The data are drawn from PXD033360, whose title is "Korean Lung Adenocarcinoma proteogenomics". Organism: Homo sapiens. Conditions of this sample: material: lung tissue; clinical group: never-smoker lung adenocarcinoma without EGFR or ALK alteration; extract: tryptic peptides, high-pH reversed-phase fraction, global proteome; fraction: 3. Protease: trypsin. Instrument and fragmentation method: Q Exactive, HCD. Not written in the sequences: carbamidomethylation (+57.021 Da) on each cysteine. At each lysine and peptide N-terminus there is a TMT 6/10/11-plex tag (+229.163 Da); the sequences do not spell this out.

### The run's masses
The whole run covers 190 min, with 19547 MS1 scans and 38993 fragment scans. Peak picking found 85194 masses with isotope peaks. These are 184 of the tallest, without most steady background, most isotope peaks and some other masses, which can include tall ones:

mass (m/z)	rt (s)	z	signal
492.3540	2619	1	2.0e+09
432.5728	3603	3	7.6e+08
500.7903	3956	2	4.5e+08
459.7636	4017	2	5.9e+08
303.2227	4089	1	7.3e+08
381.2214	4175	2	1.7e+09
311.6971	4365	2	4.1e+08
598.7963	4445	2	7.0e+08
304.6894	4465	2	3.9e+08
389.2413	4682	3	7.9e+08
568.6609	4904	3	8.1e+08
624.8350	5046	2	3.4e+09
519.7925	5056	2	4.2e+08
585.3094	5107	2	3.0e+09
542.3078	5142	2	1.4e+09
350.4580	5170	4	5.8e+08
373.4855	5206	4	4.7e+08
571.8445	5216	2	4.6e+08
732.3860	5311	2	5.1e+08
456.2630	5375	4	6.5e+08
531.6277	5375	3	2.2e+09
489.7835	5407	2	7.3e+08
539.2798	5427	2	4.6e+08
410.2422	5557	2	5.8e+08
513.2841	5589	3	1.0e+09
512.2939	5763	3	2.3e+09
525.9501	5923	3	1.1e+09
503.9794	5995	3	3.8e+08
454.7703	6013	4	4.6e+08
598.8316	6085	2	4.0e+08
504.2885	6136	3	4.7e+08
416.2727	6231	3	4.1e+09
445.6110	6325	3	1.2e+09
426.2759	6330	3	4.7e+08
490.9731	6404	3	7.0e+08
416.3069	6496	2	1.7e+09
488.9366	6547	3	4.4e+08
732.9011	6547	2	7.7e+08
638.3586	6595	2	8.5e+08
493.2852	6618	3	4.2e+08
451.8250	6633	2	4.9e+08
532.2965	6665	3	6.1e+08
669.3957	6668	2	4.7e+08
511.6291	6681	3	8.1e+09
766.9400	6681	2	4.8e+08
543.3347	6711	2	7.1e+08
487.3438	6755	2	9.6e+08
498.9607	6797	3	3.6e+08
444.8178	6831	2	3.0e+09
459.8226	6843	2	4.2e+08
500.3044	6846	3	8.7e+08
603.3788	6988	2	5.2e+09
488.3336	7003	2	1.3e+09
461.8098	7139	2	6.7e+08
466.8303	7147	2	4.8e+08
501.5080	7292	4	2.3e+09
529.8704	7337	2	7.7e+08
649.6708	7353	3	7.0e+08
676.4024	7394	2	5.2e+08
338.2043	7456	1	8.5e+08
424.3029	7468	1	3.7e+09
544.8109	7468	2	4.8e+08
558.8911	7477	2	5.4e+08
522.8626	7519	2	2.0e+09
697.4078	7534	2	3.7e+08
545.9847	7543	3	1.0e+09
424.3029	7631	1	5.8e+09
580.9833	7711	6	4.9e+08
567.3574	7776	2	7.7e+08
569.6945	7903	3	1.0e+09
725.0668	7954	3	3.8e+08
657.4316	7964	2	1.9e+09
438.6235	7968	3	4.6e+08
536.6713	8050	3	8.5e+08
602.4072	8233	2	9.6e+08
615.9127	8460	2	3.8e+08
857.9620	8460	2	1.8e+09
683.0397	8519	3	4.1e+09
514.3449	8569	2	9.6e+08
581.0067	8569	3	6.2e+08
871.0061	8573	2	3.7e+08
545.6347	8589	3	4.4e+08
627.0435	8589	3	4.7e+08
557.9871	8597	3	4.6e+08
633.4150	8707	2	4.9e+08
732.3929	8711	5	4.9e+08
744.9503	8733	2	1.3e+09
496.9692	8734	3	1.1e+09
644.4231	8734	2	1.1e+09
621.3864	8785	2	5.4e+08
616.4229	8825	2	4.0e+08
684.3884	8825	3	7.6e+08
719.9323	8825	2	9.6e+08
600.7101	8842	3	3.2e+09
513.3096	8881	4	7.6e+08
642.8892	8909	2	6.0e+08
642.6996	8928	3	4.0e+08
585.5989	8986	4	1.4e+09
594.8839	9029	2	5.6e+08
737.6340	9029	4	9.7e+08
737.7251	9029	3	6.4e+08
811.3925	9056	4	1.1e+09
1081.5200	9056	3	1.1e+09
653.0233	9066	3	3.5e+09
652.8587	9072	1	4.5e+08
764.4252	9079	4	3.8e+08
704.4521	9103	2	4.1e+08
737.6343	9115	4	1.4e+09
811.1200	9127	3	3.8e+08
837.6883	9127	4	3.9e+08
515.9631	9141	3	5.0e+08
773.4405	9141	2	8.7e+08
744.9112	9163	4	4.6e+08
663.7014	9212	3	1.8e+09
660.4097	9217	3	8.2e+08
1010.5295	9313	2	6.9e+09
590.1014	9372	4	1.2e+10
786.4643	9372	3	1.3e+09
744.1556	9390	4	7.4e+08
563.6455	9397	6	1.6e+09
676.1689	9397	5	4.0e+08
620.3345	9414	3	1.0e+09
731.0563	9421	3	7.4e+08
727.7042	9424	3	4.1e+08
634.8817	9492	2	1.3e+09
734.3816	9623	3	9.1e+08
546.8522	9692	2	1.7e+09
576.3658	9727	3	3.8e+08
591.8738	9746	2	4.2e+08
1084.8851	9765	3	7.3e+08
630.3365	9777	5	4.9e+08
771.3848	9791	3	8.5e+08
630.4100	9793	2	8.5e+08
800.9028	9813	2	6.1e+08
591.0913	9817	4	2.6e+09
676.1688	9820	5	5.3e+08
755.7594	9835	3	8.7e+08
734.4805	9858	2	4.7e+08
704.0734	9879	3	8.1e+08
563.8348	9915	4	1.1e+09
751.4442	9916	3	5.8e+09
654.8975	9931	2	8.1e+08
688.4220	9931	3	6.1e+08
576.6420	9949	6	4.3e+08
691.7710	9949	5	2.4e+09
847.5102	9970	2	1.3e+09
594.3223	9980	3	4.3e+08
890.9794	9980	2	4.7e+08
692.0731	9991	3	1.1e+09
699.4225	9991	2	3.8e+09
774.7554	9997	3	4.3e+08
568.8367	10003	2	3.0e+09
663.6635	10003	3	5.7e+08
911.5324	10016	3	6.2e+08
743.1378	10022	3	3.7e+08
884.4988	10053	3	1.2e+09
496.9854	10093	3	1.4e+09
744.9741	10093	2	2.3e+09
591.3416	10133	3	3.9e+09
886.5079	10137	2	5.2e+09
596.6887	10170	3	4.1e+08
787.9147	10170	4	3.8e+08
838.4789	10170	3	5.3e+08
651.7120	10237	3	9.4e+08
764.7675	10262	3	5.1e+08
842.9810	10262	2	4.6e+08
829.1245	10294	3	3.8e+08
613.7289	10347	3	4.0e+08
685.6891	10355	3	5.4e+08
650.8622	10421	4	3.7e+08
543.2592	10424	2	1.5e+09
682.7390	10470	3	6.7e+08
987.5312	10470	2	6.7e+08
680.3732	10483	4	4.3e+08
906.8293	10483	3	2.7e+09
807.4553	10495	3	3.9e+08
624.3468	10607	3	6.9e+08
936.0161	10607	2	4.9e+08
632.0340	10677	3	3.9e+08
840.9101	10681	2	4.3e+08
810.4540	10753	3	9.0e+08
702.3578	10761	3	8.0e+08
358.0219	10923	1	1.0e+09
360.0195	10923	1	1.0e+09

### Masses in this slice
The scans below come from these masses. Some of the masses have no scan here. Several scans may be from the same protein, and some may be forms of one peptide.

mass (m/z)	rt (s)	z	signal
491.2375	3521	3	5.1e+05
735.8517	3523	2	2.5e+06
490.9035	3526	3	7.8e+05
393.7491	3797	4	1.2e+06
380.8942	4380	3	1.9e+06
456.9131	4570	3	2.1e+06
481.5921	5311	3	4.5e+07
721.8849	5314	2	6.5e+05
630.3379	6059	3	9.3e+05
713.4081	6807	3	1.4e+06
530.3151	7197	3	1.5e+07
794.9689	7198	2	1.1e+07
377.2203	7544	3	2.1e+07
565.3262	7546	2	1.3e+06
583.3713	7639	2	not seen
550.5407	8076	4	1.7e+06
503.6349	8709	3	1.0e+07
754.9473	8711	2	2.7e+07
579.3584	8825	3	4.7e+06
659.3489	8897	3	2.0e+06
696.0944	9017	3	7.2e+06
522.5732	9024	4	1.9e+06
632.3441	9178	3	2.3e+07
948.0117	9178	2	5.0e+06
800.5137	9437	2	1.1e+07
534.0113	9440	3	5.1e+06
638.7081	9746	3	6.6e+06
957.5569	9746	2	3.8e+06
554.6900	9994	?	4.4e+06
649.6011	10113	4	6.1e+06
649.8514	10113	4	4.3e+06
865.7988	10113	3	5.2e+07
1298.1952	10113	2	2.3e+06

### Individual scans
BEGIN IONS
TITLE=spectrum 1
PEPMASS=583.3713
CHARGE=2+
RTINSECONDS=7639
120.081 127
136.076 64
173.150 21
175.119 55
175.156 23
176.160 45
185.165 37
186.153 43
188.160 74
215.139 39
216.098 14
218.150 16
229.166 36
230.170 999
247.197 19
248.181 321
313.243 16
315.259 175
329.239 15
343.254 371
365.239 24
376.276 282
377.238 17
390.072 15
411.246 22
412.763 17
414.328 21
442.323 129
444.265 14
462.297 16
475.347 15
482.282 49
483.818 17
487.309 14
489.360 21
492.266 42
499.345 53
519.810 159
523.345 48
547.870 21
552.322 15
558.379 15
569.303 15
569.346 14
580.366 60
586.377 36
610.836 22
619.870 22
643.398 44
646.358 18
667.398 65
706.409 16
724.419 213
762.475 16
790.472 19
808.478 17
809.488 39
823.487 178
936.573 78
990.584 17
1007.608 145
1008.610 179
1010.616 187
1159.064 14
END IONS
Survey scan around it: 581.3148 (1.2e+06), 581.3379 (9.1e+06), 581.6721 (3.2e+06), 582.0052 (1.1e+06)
Fragment assignments:
| m/z | ion |
|---|---|
| 376.276 | y1 |
| 523.345 | y2 |
| 580.366 | y3 |
| 667.398 | y4 |
| 724.419 | y5 |
| 823.487 | y6 |
| 343.254 | b1 |
| 442.323 | b2 |
| 499.345 | b3 |
| 586.377 | b4 |
| 643.398 | b5 |
| 790.472 | b6 |
| 706.409 | y5-H2O |
| 315.259 | a1 |
| 414.328 | a2 |
| 558.379 | a4 |
| 762.475 | a6 |
| 120.081 | imm F |
| 230.170 | tag ion |
Sequences that fit: {"LVGSGFK": "very strong"}
Source protein: Metalloreductase STEAP3 (STEAP3, Q658P3)

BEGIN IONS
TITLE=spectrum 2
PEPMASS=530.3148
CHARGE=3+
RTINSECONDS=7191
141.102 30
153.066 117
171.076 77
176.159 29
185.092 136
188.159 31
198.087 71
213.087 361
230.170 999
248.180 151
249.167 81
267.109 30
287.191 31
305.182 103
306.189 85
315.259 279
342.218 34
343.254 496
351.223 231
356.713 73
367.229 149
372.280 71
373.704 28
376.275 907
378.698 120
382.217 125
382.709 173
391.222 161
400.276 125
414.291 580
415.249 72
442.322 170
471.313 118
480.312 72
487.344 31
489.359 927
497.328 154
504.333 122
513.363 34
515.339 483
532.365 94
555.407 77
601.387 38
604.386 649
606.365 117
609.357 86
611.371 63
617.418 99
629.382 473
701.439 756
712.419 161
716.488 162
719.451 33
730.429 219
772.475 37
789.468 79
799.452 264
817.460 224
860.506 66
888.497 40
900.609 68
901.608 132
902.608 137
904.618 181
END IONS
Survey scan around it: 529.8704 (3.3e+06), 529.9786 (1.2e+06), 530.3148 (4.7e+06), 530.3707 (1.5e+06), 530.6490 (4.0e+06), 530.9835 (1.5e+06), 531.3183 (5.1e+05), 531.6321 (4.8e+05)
Fragment assignments:
| m/z | ion |
|---|---|
| 376.275 | y1 |
| 489.359 | y2 |
| 604.386 | y3 |
| 701.439 | y4 |
| 351.223 | y4^2+ |
| 772.475 | y5 |
| 343.254 | b1 |
| 414.291 | b2 |
| 515.339 | b3 |
| 629.382 | b4 |
| 730.429 | b5 |
| 817.460 | b6 |
| 888.497 | b7 |
| 342.218 | y4-H2O^2+ |
| 497.328 | b3-H2O |
| 611.371 | b4-H2O |
| 712.419 | b5-H2O |
| 799.452 | b6-H2O |
| 315.259 | a1 |
| 487.344 | a3 |
| 601.387 | a4 |
| 789.468 | a6 |
| 860.506 | a7 |
| 185.092 | int. PD-CO |
| 213.087 | int. PD |
| 230.170 | tag ion |
Sequences that fit: {"LATNTSAPDLK": "very strong"}
Source protein: Microtubule-associated protein 4 (MAP4, P27816)

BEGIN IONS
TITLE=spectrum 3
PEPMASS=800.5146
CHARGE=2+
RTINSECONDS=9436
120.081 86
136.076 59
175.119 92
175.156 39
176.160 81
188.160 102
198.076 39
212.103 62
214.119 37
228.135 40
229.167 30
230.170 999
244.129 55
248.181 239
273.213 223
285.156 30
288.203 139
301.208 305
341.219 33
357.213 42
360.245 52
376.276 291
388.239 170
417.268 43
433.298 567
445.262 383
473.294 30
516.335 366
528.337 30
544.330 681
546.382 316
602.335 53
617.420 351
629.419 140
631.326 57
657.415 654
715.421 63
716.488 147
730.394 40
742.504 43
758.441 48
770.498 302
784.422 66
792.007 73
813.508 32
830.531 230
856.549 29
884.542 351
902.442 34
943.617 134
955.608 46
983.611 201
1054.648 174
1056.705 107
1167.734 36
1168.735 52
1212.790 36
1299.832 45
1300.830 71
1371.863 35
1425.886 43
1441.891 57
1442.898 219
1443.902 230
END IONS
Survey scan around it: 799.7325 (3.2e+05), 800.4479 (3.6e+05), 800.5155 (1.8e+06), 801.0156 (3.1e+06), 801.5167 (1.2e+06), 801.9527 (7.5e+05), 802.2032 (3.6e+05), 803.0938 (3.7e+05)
Fragment assignments:
| m/z | ion |
|---|---|
| 376.276 | y1 |
| 433.298 | y2 |
| 546.382 | y3 |
| 617.420 | y4 |
| 716.488 | y5 |
| 830.531 | y6 |
| 943.617 | y7 |
| 1056.705 | y8 |
| 1212.790 | y10 |
| 1299.832 | y11 |
| 301.208 | b1 |
| 388.239 | b2 |
| 445.262 | b3 |
| 544.330 | b4 |
| 657.415 | b5 |
| 770.498 | b6 |
| 884.542 | b7 |
| 983.611 | b8 |
| 1054.648 | b9 |
| 1167.734 | b10 |
| 813.508 | y6-NH3 |
| 273.213 | a1 |
| 360.245 | a2 |
| 417.268 | a3 |
| 516.335 | a4 |
| 629.419 | a5 |
| 742.504 | a6 |
| 856.549 | a7 |
| 792.007 | precursor-NH3^2+ |
| 214.119 | int. NV |
| 228.135 | int. IN |
| 244.129 | int. SGV |
| 285.156 | int. NVA |
| 341.219 | int. LIN |
| 357.213 | int. SGVL |
| 230.170 | tag ion |
| 1300.830 | y11 iso1 |
Sequences that fit: {"ASGVLINVALGK": "very strong"}
Source protein: Polypeptide N-acetylgalactosaminyltransferase 5 (GALNT5, Q7Z7M9)

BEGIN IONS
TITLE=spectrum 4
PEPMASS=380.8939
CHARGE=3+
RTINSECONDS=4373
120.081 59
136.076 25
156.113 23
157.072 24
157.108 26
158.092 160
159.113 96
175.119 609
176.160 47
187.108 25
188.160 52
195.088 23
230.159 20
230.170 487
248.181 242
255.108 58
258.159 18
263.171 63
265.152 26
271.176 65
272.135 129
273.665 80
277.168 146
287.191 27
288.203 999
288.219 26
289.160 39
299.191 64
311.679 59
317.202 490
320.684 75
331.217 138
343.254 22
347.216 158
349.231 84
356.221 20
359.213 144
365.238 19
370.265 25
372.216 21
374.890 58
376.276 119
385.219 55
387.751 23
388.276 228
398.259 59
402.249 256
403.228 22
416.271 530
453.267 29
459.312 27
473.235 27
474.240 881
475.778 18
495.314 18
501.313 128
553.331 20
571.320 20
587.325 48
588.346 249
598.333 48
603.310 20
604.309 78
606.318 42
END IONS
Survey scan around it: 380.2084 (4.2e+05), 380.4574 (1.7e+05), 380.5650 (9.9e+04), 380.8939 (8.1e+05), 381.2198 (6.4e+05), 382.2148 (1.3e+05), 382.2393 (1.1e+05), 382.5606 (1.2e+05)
Fragment assignments:
| m/z | ion |
|---|---|
| 175.119 | y1 |
| 289.160 | y2 |
| 402.249 | y3 |
| 501.313 | y4 |
| 588.346 | y5 |
| 317.202 | b1 |
| 416.271 | b2 |
| 553.331 | b3 |
| 277.168 | b3^2+ |
| 320.684 | b4^2+ |
| 157.108 | y1-H2O |
| 158.092 | y1-NH3 |
| 272.135 | y2-NH3 |
| 385.219 | y3-NH3 |
| 571.320 | y5-NH3 |
| 398.259 | b2-H2O |
| 311.679 | b4-H2O^2+ |
| 388.276 | a2 |
| 374.890 | precursor-H2O^3+ |
| 159.113 | int. SV-CO |
| 187.108 | int. SV |
| 230.170 | tag ion |
Sequences that fit: {"SVHSVINR": "very strong"}
Source protein: Polypeptide N-acetylgalactosaminyltransferase 5 (GALNT5, Q7Z7M9)

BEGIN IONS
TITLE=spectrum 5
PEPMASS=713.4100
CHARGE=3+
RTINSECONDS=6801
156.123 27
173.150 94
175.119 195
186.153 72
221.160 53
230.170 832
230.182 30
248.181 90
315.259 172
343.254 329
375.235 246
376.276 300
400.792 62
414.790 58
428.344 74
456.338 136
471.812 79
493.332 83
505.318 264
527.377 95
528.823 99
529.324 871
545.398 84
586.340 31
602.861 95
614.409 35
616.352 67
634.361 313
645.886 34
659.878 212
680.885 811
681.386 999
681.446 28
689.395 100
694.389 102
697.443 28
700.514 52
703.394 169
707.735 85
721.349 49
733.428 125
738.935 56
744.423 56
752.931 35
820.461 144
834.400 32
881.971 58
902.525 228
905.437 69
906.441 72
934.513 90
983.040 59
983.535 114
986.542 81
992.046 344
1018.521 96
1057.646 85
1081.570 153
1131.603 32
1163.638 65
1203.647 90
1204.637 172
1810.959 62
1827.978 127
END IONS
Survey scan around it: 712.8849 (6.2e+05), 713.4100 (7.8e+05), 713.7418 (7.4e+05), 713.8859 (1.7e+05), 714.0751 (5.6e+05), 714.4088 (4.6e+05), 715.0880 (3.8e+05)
Fragment assignments:
| m/z | ion |
|---|---|
| 376.276 | y1 |
| 505.318 | y2 |
| 634.361 | y3 |
| 733.428 | y4 |
| 820.461 | y5 |
| 934.513 | y6 |
| 1081.570 | y7 |
| 343.254 | b1 |
| 700.514 | b2 |
| 414.790 | b3^2+ |
| 471.812 | b4^2+ |
| 1057.646 | b5 |
| 529.324 | b5^2+ |
| 602.861 | b6^2+ |
| 659.878 | b7^2+ |
| 703.394 | b8^2+ |
| 752.931 | b9^2+ |
| 881.971 | b11^2+ |
| 616.352 | y3-H2O |
| 694.389 | b8-H2O^2+ |
| 744.423 | b9-NH3^2+ |
| 315.259 | a1 |
| 707.735 | precursor-NH3^3+ |
| 230.170 | tag ion |
Sequences that fit: {"LKQNDFNSVEEK": "very strong"}
Source protein: Complement component C7 (C7, P10643)

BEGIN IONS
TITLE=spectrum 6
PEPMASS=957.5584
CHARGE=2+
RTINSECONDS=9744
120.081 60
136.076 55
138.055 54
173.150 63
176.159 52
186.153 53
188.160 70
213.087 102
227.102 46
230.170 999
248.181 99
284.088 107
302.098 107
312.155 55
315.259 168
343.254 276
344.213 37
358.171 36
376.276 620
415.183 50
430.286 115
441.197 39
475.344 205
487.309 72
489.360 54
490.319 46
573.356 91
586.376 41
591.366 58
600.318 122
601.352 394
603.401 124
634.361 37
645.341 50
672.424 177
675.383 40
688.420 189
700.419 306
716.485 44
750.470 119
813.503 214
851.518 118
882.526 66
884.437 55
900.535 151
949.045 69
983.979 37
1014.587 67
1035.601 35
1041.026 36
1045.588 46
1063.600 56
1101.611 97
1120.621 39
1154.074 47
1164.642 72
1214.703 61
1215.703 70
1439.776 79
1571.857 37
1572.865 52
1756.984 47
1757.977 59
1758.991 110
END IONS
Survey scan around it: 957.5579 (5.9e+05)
Fragment assignments:
| m/z | ion |
|---|---|
| 376.276 | y1 |
| 475.344 | y2 |
| 603.401 | y3 |
| 750.470 | y4 |
| 851.518 | y5 |
| 1014.587 | y6 |
| 1101.611 | y7 |
| 1214.703 | y8 |
| 1571.857 | y12 |
| 343.254 | b1 |
| 430.286 | b2 |
| 487.309 | b3 |
| 601.352 | b4 |
| 700.419 | b5 |
| 813.503 | b6 |
| 900.535 | b7 |
| 1063.600 | b8 |
| 1164.642 | b9 |
| 1439.776 | b11 |
| 586.376 | y3-NH3 |
| 882.526 | b7-H2O |
| 1045.588 | b8-H2O |
| 315.259 | a1 |
| 573.356 | a4 |
| 672.424 | a5 |
| 1035.601 | a8 |
| 949.045 | precursor-NH3^2+ |
| 358.171 | int. SGNV |
| 120.081 | imm F |
| 136.076 | imm Y |
| 230.170 | tag ion |
| 1215.703 | y8 iso1 |
| 1572.865 | y12 iso1 |
Sequences that fit: {"LSGNVLSYTFQVK": "very strong"}
Source protein: Complement component C7 (C7, P10643)

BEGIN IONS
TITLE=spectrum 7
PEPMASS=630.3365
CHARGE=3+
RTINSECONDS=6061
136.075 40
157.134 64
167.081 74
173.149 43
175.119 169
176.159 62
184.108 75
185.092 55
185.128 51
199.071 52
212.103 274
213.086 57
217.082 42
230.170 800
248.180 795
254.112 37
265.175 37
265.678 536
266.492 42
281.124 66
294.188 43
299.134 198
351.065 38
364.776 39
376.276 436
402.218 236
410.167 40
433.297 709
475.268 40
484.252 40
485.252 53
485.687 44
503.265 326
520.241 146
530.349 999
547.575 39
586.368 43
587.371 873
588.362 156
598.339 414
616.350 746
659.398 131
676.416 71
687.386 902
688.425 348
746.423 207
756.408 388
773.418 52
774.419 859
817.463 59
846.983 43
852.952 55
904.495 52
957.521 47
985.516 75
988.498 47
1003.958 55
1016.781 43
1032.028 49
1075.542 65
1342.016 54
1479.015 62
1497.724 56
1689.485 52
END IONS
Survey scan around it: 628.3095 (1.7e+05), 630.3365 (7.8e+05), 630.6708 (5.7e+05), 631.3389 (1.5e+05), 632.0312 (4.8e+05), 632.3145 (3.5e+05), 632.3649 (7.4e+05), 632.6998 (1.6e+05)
Fragment assignments:
| m/z | ion |
|---|---|
| 376.276 | y1 |
| 433.297 | y2 |
| 530.349 | y3 |
| 265.678 | y3^2+ |
| 587.371 | y4 |
| 294.188 | y4^2+ |
| 688.425 | y5 |
| 817.463 | y6 |
| 904.495 | y7 |
| 402.218 | b2 |
| 503.265 | b3 |
| 616.350 | b4 |
| 687.386 | b5 |
| 774.419 | b6 |
| 985.516 | b8 |
| 485.252 | b3-H2O |
| 598.339 | b4-H2O |
| 756.408 | b6-H2O |
| 475.268 | a3 |
| 746.423 | a6 |
| 957.521 | a8 |
| 157.134 | int. LA-CO |
| 167.081 | int. SP-H2O |
| 184.108 | int. PN-CO |
| 185.092 | int. SP |
| 185.128 | int. LA |
| 199.071 | int. DT-H2O |
| 212.103 | int. PN |
| 217.082 | int. DT |
| 281.124 | int. SPN-H2O |
| 299.134 | int. SPN |
| 230.170 | tag ion |
Sequences that fit: {"GDTLASPNSETGPGK": "very strong"}
Source protein: Rho GTPase-activating protein 25 (ARHGAP25, P42331)

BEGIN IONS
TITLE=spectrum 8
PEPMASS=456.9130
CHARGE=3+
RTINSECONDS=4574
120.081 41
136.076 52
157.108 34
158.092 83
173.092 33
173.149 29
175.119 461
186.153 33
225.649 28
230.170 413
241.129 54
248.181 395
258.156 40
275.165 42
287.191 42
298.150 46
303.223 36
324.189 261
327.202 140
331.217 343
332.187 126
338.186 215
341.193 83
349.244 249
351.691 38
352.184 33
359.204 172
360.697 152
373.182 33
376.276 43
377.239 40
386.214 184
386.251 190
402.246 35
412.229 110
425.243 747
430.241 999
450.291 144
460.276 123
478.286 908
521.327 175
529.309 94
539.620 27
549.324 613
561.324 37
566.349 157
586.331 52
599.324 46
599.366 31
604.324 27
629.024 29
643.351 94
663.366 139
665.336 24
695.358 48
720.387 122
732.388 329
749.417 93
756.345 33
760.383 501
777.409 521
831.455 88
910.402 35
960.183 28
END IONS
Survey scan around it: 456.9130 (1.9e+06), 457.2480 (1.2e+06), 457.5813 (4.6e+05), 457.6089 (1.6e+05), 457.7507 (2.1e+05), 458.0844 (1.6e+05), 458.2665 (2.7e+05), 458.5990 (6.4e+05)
Fragment assignments: none
Sequences that fit: no reliable match

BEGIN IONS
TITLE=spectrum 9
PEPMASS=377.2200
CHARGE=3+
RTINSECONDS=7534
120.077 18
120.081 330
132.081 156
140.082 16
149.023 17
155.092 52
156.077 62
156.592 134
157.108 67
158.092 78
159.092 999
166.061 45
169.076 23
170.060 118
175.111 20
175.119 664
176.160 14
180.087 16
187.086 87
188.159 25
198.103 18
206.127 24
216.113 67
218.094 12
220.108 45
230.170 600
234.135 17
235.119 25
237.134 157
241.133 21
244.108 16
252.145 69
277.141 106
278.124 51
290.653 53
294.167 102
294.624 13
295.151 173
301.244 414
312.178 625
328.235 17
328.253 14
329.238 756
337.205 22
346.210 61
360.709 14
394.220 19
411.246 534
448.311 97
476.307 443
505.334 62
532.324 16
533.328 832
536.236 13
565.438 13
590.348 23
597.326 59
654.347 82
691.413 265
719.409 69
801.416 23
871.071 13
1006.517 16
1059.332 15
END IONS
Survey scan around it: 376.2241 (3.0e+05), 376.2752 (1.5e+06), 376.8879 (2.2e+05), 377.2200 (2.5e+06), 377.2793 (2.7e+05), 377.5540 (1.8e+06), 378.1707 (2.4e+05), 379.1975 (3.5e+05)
Fragment assignments:
| m/z | ion |
|---|---|
| 175.119 | y1 |
| 312.178 | y2 |
| 156.592 | y2^2+ |
| 411.246 | y3 |
| 206.127 | y3^2+ |
| 597.326 | y4 |
| 654.347 | y5 |
| 801.416 | y6 |
| 329.238 | b1 |
| 476.307 | b2 |
| 533.328 | b3 |
| 719.409 | b4 |
| 157.108 | y1-H2O |
| 158.092 | y1-NH3 |
| 294.167 | y2-H2O |
| 295.151 | y2-NH3 |
| 394.220 | y3-NH3 |
| 290.653 | y4-NH3^2+ |
| 301.244 | a1 |
| 448.311 | a2 |
| 505.334 | a3 |
| 691.413 | a4 |
| 216.113 | int. GW-CO |
| 237.134 | int. VH |
| 244.108 | int. GW |
| 120.081 | imm F |
| 159.092 | imm W |
| 230.170 | tag ion |
Sequences that fit: {"VFGWVHR": "very strong"}
Source protein: Asparagine--tRNA ligase, cytoplasmic (NARS1, O43776)

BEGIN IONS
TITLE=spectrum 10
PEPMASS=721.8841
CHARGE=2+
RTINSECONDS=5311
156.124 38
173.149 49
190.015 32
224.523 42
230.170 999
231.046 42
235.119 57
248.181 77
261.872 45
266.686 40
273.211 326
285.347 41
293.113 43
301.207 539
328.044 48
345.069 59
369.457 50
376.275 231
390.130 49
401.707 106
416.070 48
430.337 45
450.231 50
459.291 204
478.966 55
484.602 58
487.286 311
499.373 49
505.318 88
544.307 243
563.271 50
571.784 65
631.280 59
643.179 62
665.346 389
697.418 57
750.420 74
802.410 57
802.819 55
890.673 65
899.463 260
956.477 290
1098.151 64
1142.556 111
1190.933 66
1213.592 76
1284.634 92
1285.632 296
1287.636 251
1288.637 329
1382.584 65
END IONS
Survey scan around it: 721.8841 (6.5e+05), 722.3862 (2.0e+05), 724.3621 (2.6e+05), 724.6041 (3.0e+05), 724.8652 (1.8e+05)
Fragment assignments:
| m/z | ion |
|---|---|
| 376.275 | y1 |
| 505.318 | y2 |
| 665.346 | y3 |
| 802.410 | y4 |
| 401.707 | y4^2+ |
| 899.463 | y5 |
| 450.231 | y5^2+ |
| 956.477 | y6 |
| 1142.556 | y7 |
| 571.784 | y7^2+ |
| 301.207 | b1 |
| 487.286 | b2 |
| 544.307 | b3 |
| 563.271 | y7-NH3^2+ |
| 273.211 | a1 |
| 459.291 | a2 |
| 235.119 | int. PH |
| 230.170 | tag ion |
Sequences that fit: {"AWGPHCEK": "very strong"}
Source protein: Latent-transforming growth factor beta-binding protein 1 (LTBP1, Q14766)

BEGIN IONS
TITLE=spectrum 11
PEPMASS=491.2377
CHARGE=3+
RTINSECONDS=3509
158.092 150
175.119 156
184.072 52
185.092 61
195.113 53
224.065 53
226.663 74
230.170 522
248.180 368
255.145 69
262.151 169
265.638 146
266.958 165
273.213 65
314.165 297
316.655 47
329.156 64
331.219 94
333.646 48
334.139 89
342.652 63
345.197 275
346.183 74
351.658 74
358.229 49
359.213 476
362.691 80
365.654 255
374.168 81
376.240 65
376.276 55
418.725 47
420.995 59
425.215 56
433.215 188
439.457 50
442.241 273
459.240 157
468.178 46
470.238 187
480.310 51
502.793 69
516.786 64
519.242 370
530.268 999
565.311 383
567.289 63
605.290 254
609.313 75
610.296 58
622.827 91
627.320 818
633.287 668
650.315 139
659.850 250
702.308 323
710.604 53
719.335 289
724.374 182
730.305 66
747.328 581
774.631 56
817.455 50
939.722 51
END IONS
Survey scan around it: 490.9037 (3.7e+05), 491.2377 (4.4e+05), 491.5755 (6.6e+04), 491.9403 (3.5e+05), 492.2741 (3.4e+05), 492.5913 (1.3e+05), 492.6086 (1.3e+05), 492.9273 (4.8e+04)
Fragment assignments:
| m/z | ion |
|---|---|
| 175.119 | y1 |
| 346.183 | y4 |
| 433.215 | y5 |
| 530.268 | y6 |
| 265.638 | y6^2+ |
| 627.320 | y7 |
| 314.165 | y7^2+ |
| 724.374 | y8 |
| 362.691 | y8^2+ |
| 359.213 | b1 |
| 519.242 | b2 |
| 633.287 | b3 |
| 747.328 | b4 |
| 158.092 | y1-NH3 |
| 329.156 | y4-NH3 |
| 609.313 | y7-H2O |
| 610.296 | y7-NH3 |
| 730.305 | b4-NH3 |
| 331.219 | a1 |
| 605.290 | a3 |
| 719.335 | a4 |
| 185.092 | int. PS |
| 195.113 | int. PP |
| 230.170 | tag ion |
Sequences that fit: {"ECNNPPPSGGGR with an M+1 precursor": "very strong"}
Source protein: Complement component C7 (C7, P10643)

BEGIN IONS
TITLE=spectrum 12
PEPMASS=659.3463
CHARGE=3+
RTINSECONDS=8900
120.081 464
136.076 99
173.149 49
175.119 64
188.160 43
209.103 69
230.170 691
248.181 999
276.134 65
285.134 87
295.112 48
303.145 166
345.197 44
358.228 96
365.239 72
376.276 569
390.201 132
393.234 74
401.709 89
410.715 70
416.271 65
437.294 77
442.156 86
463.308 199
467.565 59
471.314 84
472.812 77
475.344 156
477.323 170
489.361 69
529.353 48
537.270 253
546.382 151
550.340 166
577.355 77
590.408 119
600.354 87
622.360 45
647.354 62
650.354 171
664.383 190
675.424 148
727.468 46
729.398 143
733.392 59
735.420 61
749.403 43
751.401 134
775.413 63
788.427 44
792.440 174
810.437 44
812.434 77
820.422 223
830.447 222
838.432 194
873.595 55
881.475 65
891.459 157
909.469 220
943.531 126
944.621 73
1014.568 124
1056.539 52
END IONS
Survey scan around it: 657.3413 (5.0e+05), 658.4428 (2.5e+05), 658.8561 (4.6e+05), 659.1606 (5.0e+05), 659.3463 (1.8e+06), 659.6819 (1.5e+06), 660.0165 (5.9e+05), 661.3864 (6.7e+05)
Fragment assignments:
| m/z | ion |
|---|---|
| 376.276 | y1 |
| 463.308 | y2 |
| 550.340 | y3 |
| 664.383 | y4 |
| 735.420 | y5 |
| 792.440 | y6 |
| 390.201 | b1 |
| 537.270 | b2 |
| 650.354 | b3 |
| 751.401 | b4 |
| 838.432 | b5 |
| 909.469 | b6 |
| 1056.539 | b7 |
| 647.354 | y4-NH3 |
| 775.413 | y6-NH3 |
| 733.392 | b4-H2O |
| 820.422 | b5-H2O |
| 891.459 | b6-H2O |
| 622.360 | a3 |
| 810.437 | a5 |
| 881.475 | a6 |
| 276.134 | int. FQ |
| 120.081 | imm F |
| 230.170 | tag ion |
Sequences that fit: {"CFLTSAFQGANSSK": "very strong"}
Source protein: Rho GTPase-activating protein 25 (ARHGAP25, P42331)

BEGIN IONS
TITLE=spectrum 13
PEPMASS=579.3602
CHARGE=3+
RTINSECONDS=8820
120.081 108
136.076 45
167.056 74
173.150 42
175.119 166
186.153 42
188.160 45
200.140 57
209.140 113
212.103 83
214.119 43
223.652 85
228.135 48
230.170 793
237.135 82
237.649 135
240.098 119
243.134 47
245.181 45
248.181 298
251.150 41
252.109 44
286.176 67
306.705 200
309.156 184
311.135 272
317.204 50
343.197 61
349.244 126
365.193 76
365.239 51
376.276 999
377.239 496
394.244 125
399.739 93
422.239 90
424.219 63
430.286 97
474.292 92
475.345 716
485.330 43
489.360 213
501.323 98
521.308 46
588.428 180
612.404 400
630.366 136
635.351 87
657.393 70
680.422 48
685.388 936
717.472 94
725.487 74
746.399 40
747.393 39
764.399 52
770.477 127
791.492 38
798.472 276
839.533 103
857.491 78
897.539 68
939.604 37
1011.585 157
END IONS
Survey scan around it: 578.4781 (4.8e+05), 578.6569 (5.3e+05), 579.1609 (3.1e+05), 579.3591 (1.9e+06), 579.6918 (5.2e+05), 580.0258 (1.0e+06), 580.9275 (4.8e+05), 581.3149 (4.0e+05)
Fragment assignments:
| m/z | ion |
|---|---|
| 376.276 | y1 |
| 475.345 | y2 |
| 612.404 | y3 |
| 306.705 | y3^2+ |
| 725.487 | y4 |
| 839.533 | y5 |
| 680.422 | y10^2+ |
| 377.239 | b1 |
| 474.292 | b2 |
| 685.388 | b4 |
| 798.472 | b5 |
| 897.539 | b6 |
| 1011.585 | b7 |
| 349.244 | a1 |
| 657.393 | a4 |
| 770.477 | a5 |
| 200.140 | int. NI-CO |
| 209.140 | int. HV-CO |
| 212.103 | int. PN |
| 214.119 | int. VN |
| 228.135 | int. NI |
| 237.135 | int. HV |
| 251.150 | int. IH |
| 309.156 | int. PPN |
| 365.193 | int. NIH |
| 422.239 | int. PPNI |
| 521.308 | int. PPNIV |
| 635.351 | int. PPNIVN |
| 120.081 | imm F |
| 230.170 | tag ion |
Sequences that fit: {"FPPNIVNIHVK": "very strong"}
Source protein: Latent-transforming growth factor beta-binding protein 1 (LTBP1, Q14766)

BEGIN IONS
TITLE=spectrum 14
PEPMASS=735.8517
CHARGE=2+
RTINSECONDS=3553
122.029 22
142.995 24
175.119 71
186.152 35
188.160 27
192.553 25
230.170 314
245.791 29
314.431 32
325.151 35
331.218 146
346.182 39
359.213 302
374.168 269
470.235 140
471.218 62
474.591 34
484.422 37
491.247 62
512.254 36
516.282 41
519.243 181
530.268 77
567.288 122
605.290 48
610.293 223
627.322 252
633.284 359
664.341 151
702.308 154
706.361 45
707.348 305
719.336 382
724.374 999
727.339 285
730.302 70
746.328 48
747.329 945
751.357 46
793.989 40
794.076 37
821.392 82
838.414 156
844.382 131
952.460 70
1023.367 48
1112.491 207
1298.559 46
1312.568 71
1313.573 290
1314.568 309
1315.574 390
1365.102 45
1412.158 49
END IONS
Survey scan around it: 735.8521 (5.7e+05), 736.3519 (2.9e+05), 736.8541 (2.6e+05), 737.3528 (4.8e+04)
Fragment assignments:
| m/z | ion |
|---|---|
| 175.119 | y1 |
| 346.182 | y4 |
| 530.268 | y6 |
| 627.322 | y7 |
| 724.374 | y8 |
| 838.414 | y9 |
| 952.460 | y10 |
| 1112.491 | y11 |
| 359.213 | b1 |
| 519.243 | b2 |
| 633.284 | b3 |
| 747.329 | b4 |
| 844.382 | b5 |
| 512.254 | y6-H2O |
| 610.293 | y7-NH3 |
| 706.361 | y8-H2O |
| 707.348 | y8-NH3 |
| 821.392 | y9-NH3 |
| 730.302 | b4-NH3 |
| 331.218 | a1 |
| 491.247 | a2 |
| 605.290 | a3 |
| 719.336 | a4 |
| 727.339 | precursor-NH3^2+ |
| 230.170 | tag ion |
Sequences that fit: {"ECNNPPPSGGGR": "very strong"}
Source protein: Complement component C7 (C7, P10643)

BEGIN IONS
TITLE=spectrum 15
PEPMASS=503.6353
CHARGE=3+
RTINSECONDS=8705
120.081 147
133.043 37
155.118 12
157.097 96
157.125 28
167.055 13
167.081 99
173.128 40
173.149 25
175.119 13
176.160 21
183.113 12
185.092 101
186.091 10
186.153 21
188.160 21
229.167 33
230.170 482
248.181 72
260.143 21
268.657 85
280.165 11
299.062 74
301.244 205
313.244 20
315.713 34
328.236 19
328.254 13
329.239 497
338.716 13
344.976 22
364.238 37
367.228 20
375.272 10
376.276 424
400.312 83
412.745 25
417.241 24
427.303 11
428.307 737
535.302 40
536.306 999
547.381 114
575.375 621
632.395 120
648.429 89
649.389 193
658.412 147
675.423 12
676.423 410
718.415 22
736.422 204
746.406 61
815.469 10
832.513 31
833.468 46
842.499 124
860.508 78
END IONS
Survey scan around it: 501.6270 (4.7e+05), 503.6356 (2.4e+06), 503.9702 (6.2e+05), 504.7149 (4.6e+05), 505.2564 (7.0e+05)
Fragment assignments:
| m/z | ion |
|---|---|
| 376.276 | y1 |
| 536.306 | y2 |
| 268.657 | y2^2+ |
| 649.389 | y3 |
| 736.422 | y4 |
| 833.468 | y5 |
| 417.241 | y5^2+ |
| 329.239 | b1 |
| 428.307 | b2 |
| 575.375 | b3 |
| 676.423 | b4 |
| 860.508 | b6 |
| 260.143 | y2-NH3^2+ |
| 718.415 | y4-H2O |
| 815.469 | y5-H2O |
| 658.412 | b4-H2O |
| 842.499 | b6-H2O |
| 301.244 | a1 |
| 400.312 | a2 |
| 547.381 | a3 |
| 648.429 | a4 |
| 832.513 | a6 |
| 157.097 | int. PS-CO |
| 167.081 | int. PS-H2O |
| 185.092 | int. PS |
| 120.081 | imm F |
| 133.043 | imm C(cam) |
| 230.170 | tag ion |
Sequences that fit: {"VVFTPSICK": "very strong"}
Source protein: Latent-transforming growth factor beta-binding protein 1 (LTBP1, Q14766)

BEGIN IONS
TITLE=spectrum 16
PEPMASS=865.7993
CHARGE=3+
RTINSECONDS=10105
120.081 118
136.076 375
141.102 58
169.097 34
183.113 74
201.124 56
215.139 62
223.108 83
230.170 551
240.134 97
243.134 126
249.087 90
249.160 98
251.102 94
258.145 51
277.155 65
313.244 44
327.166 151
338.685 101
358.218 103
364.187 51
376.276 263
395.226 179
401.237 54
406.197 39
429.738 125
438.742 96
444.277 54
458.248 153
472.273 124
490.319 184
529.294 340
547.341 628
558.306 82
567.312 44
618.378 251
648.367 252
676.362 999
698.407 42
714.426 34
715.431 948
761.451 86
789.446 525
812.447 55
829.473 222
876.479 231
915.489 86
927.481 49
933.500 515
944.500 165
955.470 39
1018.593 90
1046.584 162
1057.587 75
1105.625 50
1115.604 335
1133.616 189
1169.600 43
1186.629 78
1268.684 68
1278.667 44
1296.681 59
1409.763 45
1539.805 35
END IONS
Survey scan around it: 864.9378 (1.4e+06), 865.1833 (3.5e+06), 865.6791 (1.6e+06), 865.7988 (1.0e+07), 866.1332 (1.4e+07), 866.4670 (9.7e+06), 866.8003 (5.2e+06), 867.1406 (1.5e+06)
Fragment assignments:
| m/z | ion |
|---|---|
| 376.276 | y1 |
| 490.319 | y2 |
| 547.341 | y3 |
| 618.378 | y4 |
| 715.431 | y5 |
| 358.218 | y5^2+ |
| 829.473 | y6 |
| 944.500 | y7 |
| 1057.587 | y8 |
| 1186.629 | y9 |
| 401.237 | b3 |
| 472.273 | b4 |
| 529.294 | b5 |
| 676.362 | b6 |
| 789.446 | b7 |
| 876.479 | b8 |
| 933.500 | b9 |
| 1046.584 | b10 |
| 1133.616 | b11 |
| 1296.681 | b12 |
| 1409.763 | b13 |
| 698.407 | y5-NH3 |
| 812.447 | y6-NH3 |
| 927.481 | y7-NH3 |
| 1169.600 | y9-NH3 |
| 915.489 | b9-H2O |
| 1115.604 | b11-H2O |
| 1278.667 | b12-H2O |
| 444.277 | a4 |
| 648.367 | a6 |
| 761.451 | a7 |
| 1018.593 | a10 |
| 1105.625 | a11 |
| 1268.684 | a12 |
| 141.102 | int. PA-CO |
| 169.097 | int. PA |
| 183.113 | int. IS-H2O |
| 201.124 | int. IS |
| 215.139 | int. LE-CO |
| 223.108 | int. SY-CO |
| 240.134 | int. ISG-H2O |
| 243.134 | int. LE |
| 249.160 | int. YL-CO |
| 251.102 | int. SY |
| 258.145 | int. ISG |
| 277.155 | int. YL |
| 364.187 | int. LSY |
| 406.197 | int. YLE |
| 120.081 | imm F |
| 136.076 | imm Y |
| 230.170 | tag ion |
Sequences that fit: {"GGGAGFISGLSYLELDNPAGNK": "very strong"}
Source protein: Complement component C7 (C7, P10643)

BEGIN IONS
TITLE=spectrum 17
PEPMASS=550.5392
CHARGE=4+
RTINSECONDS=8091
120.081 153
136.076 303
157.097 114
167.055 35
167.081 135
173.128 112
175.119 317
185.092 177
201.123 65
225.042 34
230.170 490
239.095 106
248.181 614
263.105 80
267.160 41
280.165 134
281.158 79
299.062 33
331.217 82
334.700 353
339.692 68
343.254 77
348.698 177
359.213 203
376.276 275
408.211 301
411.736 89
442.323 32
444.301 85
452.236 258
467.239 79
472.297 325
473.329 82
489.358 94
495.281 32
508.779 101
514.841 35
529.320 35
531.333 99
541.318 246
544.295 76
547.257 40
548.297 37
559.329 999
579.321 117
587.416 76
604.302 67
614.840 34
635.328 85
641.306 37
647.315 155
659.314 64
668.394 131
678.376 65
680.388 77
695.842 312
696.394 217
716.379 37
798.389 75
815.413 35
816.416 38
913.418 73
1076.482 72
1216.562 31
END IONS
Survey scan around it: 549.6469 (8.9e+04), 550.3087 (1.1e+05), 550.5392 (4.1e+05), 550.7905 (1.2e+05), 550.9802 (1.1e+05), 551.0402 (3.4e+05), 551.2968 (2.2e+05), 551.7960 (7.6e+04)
Fragment assignments:
| m/z | ion |
|---|---|
| 175.119 | y1 |
| 331.217 | y2 |
| 815.413 | y6 |
| 408.211 | y6^2+ |
| 547.257 | y8^2+ |
| 647.315 | y10^2+ |
| 695.842 | y11^2+ |
| 359.213 | b1 |
| 472.297 | b2 |
| 559.329 | b3 |
| 696.394 | b4 |
| 348.698 | b4^2+ |
| 548.297 | y4-NH3 |
| 635.328 | y5-NH3 |
| 798.389 | y6-NH3 |
| 913.418 | y7-NH3 |
| 1076.482 | y8-NH3 |
| 541.318 | b3-H2O |
| 678.376 | b4-H2O |
| 339.692 | b4-H2O^2+ |
| 444.301 | a2 |
| 531.333 | a3 |
| 668.394 | a4 |
| 157.097 | int. PS-CO |
| 167.081 | int. PS-H2O |
| 173.128 | int. LS-CO |
| 185.092 | int. PS |
| 201.123 | int. LS |
| 136.076 | imm Y |
| 230.170 | tag ion |
Sequences that fit: {"ELSHLPSLYDYSAYRR": "very strong"}
Source protein: Complement component C7 (C7, P10643)

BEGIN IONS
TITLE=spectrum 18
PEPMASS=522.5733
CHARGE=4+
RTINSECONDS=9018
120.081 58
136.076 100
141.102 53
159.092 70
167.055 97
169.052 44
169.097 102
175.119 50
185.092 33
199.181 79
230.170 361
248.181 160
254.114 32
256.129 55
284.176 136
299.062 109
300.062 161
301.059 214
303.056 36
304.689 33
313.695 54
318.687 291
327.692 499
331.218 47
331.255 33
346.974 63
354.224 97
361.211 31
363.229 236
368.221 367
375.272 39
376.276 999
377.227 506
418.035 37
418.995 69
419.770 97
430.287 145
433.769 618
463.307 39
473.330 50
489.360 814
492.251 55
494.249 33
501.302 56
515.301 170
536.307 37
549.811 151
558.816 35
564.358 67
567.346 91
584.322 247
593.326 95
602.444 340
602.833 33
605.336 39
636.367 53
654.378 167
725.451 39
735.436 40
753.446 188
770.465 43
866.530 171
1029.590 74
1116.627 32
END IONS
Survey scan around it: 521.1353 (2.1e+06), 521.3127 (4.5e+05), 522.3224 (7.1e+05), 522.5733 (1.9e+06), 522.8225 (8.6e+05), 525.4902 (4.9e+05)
Fragment assignments:
| m/z | ion |
|---|---|
| 376.276 | y1 |
| 489.360 | y2 |
| 602.444 | y3 |
| 331.218 | b1 |
| 430.287 | b2 |
| 567.346 | b3 |
| 284.176 | b3^2+ |
| 654.378 | b4 |
| 327.692 | b4^2+ |
| 753.446 | b5 |
| 377.227 | b5^2+ |
| 866.530 | b6 |
| 433.769 | b6^2+ |
| 1029.590 | b7 |
| 515.301 | b7^2+ |
| 1116.627 | b8 |
| 558.816 | b8^2+ |
| 636.367 | b4-H2O |
| 318.687 | b4-H2O^2+ |
| 735.436 | b5-H2O |
| 368.221 | b5-H2O^2+ |
| 549.811 | b8-H2O^2+ |
| 593.326 | b9-H2O^2+ |
| 725.451 | a5 |
| 141.102 | int. PA-CO |
| 169.097 | int. PA |
| 185.092 | int. SP |
| 256.129 | int. SPA |
| 136.076 | imm Y |
| 230.170 | tag ion |
Sequences that fit: {"TVHSVLYSSPAILLK with an M+1 precursor": "very strong"}
Source protein: Polypeptide N-acetylgalactosaminyltransferase 3 (GALNT3, Q14435)

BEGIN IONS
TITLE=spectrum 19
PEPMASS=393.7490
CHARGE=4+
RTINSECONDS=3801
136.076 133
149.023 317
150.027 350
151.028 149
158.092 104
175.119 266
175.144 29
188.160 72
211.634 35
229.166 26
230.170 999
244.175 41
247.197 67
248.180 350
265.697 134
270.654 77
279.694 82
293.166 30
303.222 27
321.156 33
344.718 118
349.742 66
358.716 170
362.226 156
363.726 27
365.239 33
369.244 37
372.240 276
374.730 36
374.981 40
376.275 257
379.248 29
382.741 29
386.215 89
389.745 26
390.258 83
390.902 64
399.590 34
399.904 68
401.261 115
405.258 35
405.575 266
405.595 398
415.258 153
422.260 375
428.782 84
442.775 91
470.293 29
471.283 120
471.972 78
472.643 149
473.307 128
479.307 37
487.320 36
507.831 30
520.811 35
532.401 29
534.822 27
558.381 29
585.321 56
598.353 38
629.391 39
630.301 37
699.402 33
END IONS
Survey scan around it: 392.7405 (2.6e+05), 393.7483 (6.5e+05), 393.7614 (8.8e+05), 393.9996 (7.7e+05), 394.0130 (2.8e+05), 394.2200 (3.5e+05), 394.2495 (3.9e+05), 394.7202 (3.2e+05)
Fragment assignments:
| m/z | ion |
|---|---|
| 376.275 | y1 |
| 372.240 | y4^2+ |
| 428.782 | y5^2+ |
| 479.307 | y6^2+ |
| 487.320 | b2 |
| 358.716 | b4^2+ |
| 415.258 | b5^2+ |
| 520.811 | b7^2+ |
| 629.391 | y3-NH3 |
| 363.726 | y4-NH3^2+ |
| 534.822 | y7-NH3^2+ |
| 470.293 | b2-NH3 |
| 598.353 | b3-NH3 |
| 699.402 | b4-NH3 |
| 230.170 | tag ion |
Sequences that fit: {"RTQTLPNRK": "very strong"}
Source protein: Rho GTPase-activating protein 25 (ARHGAP25, P42331)

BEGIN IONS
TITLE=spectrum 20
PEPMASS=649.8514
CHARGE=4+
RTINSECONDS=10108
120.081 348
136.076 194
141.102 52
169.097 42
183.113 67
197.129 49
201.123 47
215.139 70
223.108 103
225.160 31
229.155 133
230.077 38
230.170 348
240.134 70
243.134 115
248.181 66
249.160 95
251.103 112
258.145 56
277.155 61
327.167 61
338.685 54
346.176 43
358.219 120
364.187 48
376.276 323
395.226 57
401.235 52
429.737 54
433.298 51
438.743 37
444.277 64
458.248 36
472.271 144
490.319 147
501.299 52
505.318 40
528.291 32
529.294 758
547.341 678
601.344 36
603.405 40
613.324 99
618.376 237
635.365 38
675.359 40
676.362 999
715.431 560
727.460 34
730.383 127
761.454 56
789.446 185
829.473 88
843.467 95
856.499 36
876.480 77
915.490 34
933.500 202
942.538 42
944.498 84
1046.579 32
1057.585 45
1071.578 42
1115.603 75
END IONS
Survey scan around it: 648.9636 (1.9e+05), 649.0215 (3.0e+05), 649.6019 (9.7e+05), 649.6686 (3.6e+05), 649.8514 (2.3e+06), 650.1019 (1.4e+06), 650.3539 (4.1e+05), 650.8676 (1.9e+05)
Fragment assignments:
| m/z | ion |
|---|---|
| 376.276 | y1 |
| 490.319 | y2 |
| 547.341 | y3 |
| 618.376 | y4 |
| 715.431 | y5 |
| 358.219 | y5^2+ |
| 829.473 | y6 |
| 944.498 | y7 |
| 1057.585 | y8 |
| 401.235 | b3 |
| 472.271 | b4 |
| 529.294 | b5 |
| 676.362 | b6 |
| 789.446 | b7 |
| 876.480 | b8 |
| 933.500 | b9 |
| 1046.579 | b10 |
| 915.490 | b9-H2O |
| 1115.603 | b11-H2O |
| 444.277 | a4 |
| 501.299 | a5 |
| 761.454 | a7 |
| 141.102 | int. PA-CO |
| 169.097 | int. PA |
| 183.113 | int. IS-H2O |
| 201.123 | int. IS |
| 215.139 | int. LE-CO |
| 223.108 | int. SY-CO |
| 230.077 | int. DN |
| 240.134 | int. ISG-H2O |
| 243.134 | int. LE |
| 249.160 | int. YL-CO |
| 251.103 | int. SY |
| 258.145 | int. ISG |
| 277.155 | int. YL |
| 346.176 | int. LSY-H2O |
| 364.187 | int. LSY |
| 120.081 | imm F |
| 136.076 | imm Y |
| 230.170 | tag ion |
Sequences that fit: {"GGGAGFISGLSYLELDNPAGNK with an M+1 precursor": "very strong"}
Source protein: Complement component C7 (C7, P10643)

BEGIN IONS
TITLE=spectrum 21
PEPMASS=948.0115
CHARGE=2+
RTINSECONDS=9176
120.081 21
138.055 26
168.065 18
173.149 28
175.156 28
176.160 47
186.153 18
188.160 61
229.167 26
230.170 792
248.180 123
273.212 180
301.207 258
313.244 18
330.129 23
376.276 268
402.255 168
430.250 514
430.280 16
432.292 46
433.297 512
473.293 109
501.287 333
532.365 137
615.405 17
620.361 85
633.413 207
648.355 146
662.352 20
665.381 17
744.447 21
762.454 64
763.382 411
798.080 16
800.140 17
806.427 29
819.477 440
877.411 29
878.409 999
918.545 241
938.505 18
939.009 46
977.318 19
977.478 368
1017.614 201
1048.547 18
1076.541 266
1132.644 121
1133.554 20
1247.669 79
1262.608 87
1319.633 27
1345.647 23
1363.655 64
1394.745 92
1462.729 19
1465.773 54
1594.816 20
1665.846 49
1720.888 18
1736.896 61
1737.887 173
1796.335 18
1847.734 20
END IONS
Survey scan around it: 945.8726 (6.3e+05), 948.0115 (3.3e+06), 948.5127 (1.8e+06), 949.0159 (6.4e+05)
Fragment assignments:
| m/z | ion |
|---|---|
| 376.276 | y1 |
| 433.297 | y2 |
| 532.365 | y3 |
| 633.413 | y4 |
| 762.454 | y5 |
| 819.477 | y6 |
| 918.545 | y7 |
| 1017.614 | y8 |
| 1132.644 | y9 |
| 1247.669 | y10 |
| 1394.745 | y11 |
| 1465.773 | y12 |
| 1594.816 | y13 |
| 301.207 | b1 |
| 430.250 | b2 |
| 501.287 | b3 |
| 648.355 | b4 |
| 763.382 | b5 |
| 878.409 | b6 |
| 977.478 | b7 |
| 1076.541 | b8 |
| 1262.608 | b10 |
| 1363.655 | b11 |
| 1462.729 | b12 |
| 615.405 | y4-H2O |
| 744.447 | y5-H2O |
| 1345.647 | b11-H2O |
| 273.212 | a1 |
| 402.255 | a2 |
| 473.293 | a3 |
| 620.361 | a4 |
| 1048.547 | a8 |
| 939.009 | precursor-H2O^2+ |
| 330.129 | int. DDV |
| 120.081 | imm F |
| 230.170 | tag ion |
Sequences that fit: {"AEAFDDVVGETVGK": "very strong"}
Source protein: Microtubule-associated protein 4 (MAP4, P27816)

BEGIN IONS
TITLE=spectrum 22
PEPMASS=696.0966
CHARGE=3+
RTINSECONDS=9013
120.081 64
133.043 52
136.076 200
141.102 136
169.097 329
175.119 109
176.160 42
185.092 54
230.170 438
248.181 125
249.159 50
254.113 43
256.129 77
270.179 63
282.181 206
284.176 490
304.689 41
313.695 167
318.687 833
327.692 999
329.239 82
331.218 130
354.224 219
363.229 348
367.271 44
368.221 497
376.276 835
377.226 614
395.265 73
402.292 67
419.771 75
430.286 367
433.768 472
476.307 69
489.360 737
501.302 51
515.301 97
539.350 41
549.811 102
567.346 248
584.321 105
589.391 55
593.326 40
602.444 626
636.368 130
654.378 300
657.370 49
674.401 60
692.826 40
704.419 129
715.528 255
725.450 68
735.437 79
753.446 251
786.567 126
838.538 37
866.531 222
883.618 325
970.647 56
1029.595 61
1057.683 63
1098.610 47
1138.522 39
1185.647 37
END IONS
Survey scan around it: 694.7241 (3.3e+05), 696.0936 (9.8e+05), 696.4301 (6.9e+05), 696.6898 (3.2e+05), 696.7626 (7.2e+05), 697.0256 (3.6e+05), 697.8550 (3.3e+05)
Fragment assignments:
| m/z | ion |
|---|---|
| 376.276 | y1 |
| 489.360 | y2 |
| 602.444 | y3 |
| 715.528 | y4 |
| 786.567 | y5 |
| 883.618 | y6 |
| 970.647 | y7 |
| 1057.683 | y8 |
| 331.218 | b1 |
| 430.286 | b2 |
| 567.346 | b3 |
| 284.176 | b3^2+ |
| 654.378 | b4 |
| 327.692 | b4^2+ |
| 753.446 | b5 |
| 377.226 | b5^2+ |
| 866.531 | b6 |
| 433.768 | b6^2+ |
| 1029.595 | b7 |
| 515.301 | b7^2+ |
| 636.368 | b4-H2O |
| 318.687 | b4-H2O^2+ |
| 735.437 | b5-H2O |
| 368.221 | b5-H2O^2+ |
| 1098.610 | b8-H2O |
| 549.811 | b8-H2O^2+ |
| 1185.647 | b9-H2O |
| 593.326 | b9-H2O^2+ |
| 402.292 | a2 |
| 539.350 | a3 |
| 725.450 | a5 |
| 838.538 | a6 |
| 141.102 | int. PA-CO |
| 169.097 | int. PA |
| 185.092 | int. SP |
| 256.129 | int. SPA |
| 282.181 | int. PAI |
| 395.265 | int. PAIL |
| 136.076 | imm Y |
| 230.170 | tag ion |
Sequences that fit: {"TVHSVLYSSPAILLK": "very strong"}
Source protein: Polypeptide N-acetylgalactosaminyltransferase 3 (GALNT3, Q14435)

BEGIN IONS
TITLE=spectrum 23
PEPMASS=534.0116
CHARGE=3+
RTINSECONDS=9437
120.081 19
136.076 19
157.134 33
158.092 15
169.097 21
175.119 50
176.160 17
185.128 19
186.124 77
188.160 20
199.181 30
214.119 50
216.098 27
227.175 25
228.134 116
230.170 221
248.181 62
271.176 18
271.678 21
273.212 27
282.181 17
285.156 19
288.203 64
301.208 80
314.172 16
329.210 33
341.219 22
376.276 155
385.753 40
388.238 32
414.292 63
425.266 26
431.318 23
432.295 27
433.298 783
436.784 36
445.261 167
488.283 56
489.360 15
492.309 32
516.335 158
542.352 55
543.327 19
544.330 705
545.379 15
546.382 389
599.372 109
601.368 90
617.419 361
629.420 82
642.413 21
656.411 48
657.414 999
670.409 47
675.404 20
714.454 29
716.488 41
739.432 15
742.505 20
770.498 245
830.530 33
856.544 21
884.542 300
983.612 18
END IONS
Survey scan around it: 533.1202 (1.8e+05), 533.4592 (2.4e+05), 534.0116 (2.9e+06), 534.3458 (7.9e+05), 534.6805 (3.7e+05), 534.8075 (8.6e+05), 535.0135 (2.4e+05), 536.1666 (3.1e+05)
Same neutral mass as scan 3, at another charge and at about the same time. Shared peaks include that scan's b7, b8, y1, y2, y3, y4, y5 and y6.
Fragment assignments:
| m/z | ion |
|---|---|
| 376.276 | y1 |
| 433.298 | y2 |
| 546.382 | y3 |
| 617.419 | y4 |
| 716.488 | y5 |
| 830.530 | y6 |
| 301.208 | b1 |
| 388.238 | b2 |
| 445.261 | b3 |
| 544.330 | b4 |
| 657.414 | b5 |
| 770.498 | b6 |
| 884.542 | b7 |
| 983.612 | b8 |
| 273.212 | a1 |
| 516.335 | a4 |
| 629.420 | a5 |
| 742.505 | a6 |
| 856.544 | a7 |
| 157.134 | int. AL-CO |
| 185.128 | int. AL |
| 186.124 | int. NV-CO |
| 199.181 | int. LI-CO |
| 214.119 | int. NV |
| 227.175 | int. LI |
| 228.134 | int. IN |
| 285.156 | int. NVA |
| 341.219 | int. LIN |
| 230.170 | tag ion |
Sequences that fit: {"ASGVLINVALGK": "very strong"}
Source protein: Polypeptide N-acetylgalactosaminyltransferase 5 (GALNT5, Q7Z7M9)
Another precursor seems to contribute: ALQGASQIIAEIR, charge 3, m/z 533.65; its peaks: y1 175.119, y2 288.203, b2 414.292, y4 488.283, b3 542.352, b4 599.372, y5 601.368, b5 670.409, y6 714.454

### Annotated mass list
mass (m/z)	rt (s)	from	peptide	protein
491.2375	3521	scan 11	ECNNPPPSGGGR with an M+1 precursor	C7
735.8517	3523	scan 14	ECNNPPPSGGGR	C7
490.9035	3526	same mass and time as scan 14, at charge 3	ECNNPPPSGGGR	C7
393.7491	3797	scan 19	RTQTLPNRK	ARHGAP25
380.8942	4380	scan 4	SVHSVINR	GALNT5
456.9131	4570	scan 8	unlabelled	-
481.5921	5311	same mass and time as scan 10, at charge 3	AWGPHCEK	LTBP1
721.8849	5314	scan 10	AWGPHCEK	LTBP1
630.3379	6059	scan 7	GDTLASPNSETGPGK	ARHGAP25
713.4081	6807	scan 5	LKQNDFNSVEEK	C7
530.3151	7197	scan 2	LATNTSAPDLK	MAP4
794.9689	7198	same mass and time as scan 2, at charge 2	LATNTSAPDLK	MAP4
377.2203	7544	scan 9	VFGWVHR	NARS1
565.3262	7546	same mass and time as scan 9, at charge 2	VFGWVHR	NARS1
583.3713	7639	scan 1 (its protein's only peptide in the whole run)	LVGSGFK	STEAP3 (rests on one peptide)
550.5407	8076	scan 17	ELSHLPSLYDYSAYRR	C7
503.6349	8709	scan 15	VVFTPSICK	LTBP1
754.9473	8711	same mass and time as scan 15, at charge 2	VVFTPSICK	LTBP1
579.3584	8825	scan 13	FPPNIVNIHVK	LTBP1
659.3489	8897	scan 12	CFLTSAFQGANSSK	ARHGAP25
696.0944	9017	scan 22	TVHSVLYSSPAILLK	GALNT3
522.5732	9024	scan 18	TVHSVLYSSPAILLK with an M+1 precursor	GALNT3
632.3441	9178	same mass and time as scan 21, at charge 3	AEAFDDVVGETVGK	MAP4
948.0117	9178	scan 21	AEAFDDVVGETVGK	MAP4
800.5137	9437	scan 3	ASGVLINVALGK	GALNT5
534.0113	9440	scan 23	ASGVLINVALGK	GALNT5
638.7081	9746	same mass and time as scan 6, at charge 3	LSGNVLSYTFQVK	C7
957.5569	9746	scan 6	LSGNVLSYTFQVK	C7
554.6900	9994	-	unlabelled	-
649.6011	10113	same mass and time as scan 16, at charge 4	GGGAGFISGLSYLELDNPAGNK	C7
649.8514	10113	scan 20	GGGAGFISGLSYLELDNPAGNK with an M+1 precursor	C7
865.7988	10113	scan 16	GGGAGFISGLSYLELDNPAGNK	C7
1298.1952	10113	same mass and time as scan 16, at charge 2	GGGAGFISGLSYLELDNPAGNK	C7

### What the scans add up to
- Scans 2 and 21: 2 peptides of Microtubule-associated protein 4 (MAP4, P27816). These scans cover residues 31-44 and 923-933 of its 1152 residues.
- Scans 3, 4 and 23: 2 peptides of Polypeptide N-acetylgalactosaminyltransferase 5 (GALNT5, Q7Z7M9). These scans cover residues 515-522 and 810-821 of its 940 residues.
- Scans 5, 6, 11, 14, 16, 17 and 20: 5 peptides of Complement component C7 (C7, P10643). These scans cover residues 179-191, 279-294, 324-335, 379-400 and 522-533 of its 843 residues.
- Scans 7, 12 and 19: 3 peptides of Rho GTPase-activating protein 25 (ARHGAP25, P42331). These scans cover residues 439-461 and 528-542 of its 645 residues.
- Scans 10, 13 and 15: 3 peptides of Latent-transforming growth factor beta-binding protein 1 (LTBP1, Q14766). These scans cover residues 354-362, 478-488 and 709-716 of its 1721 residues.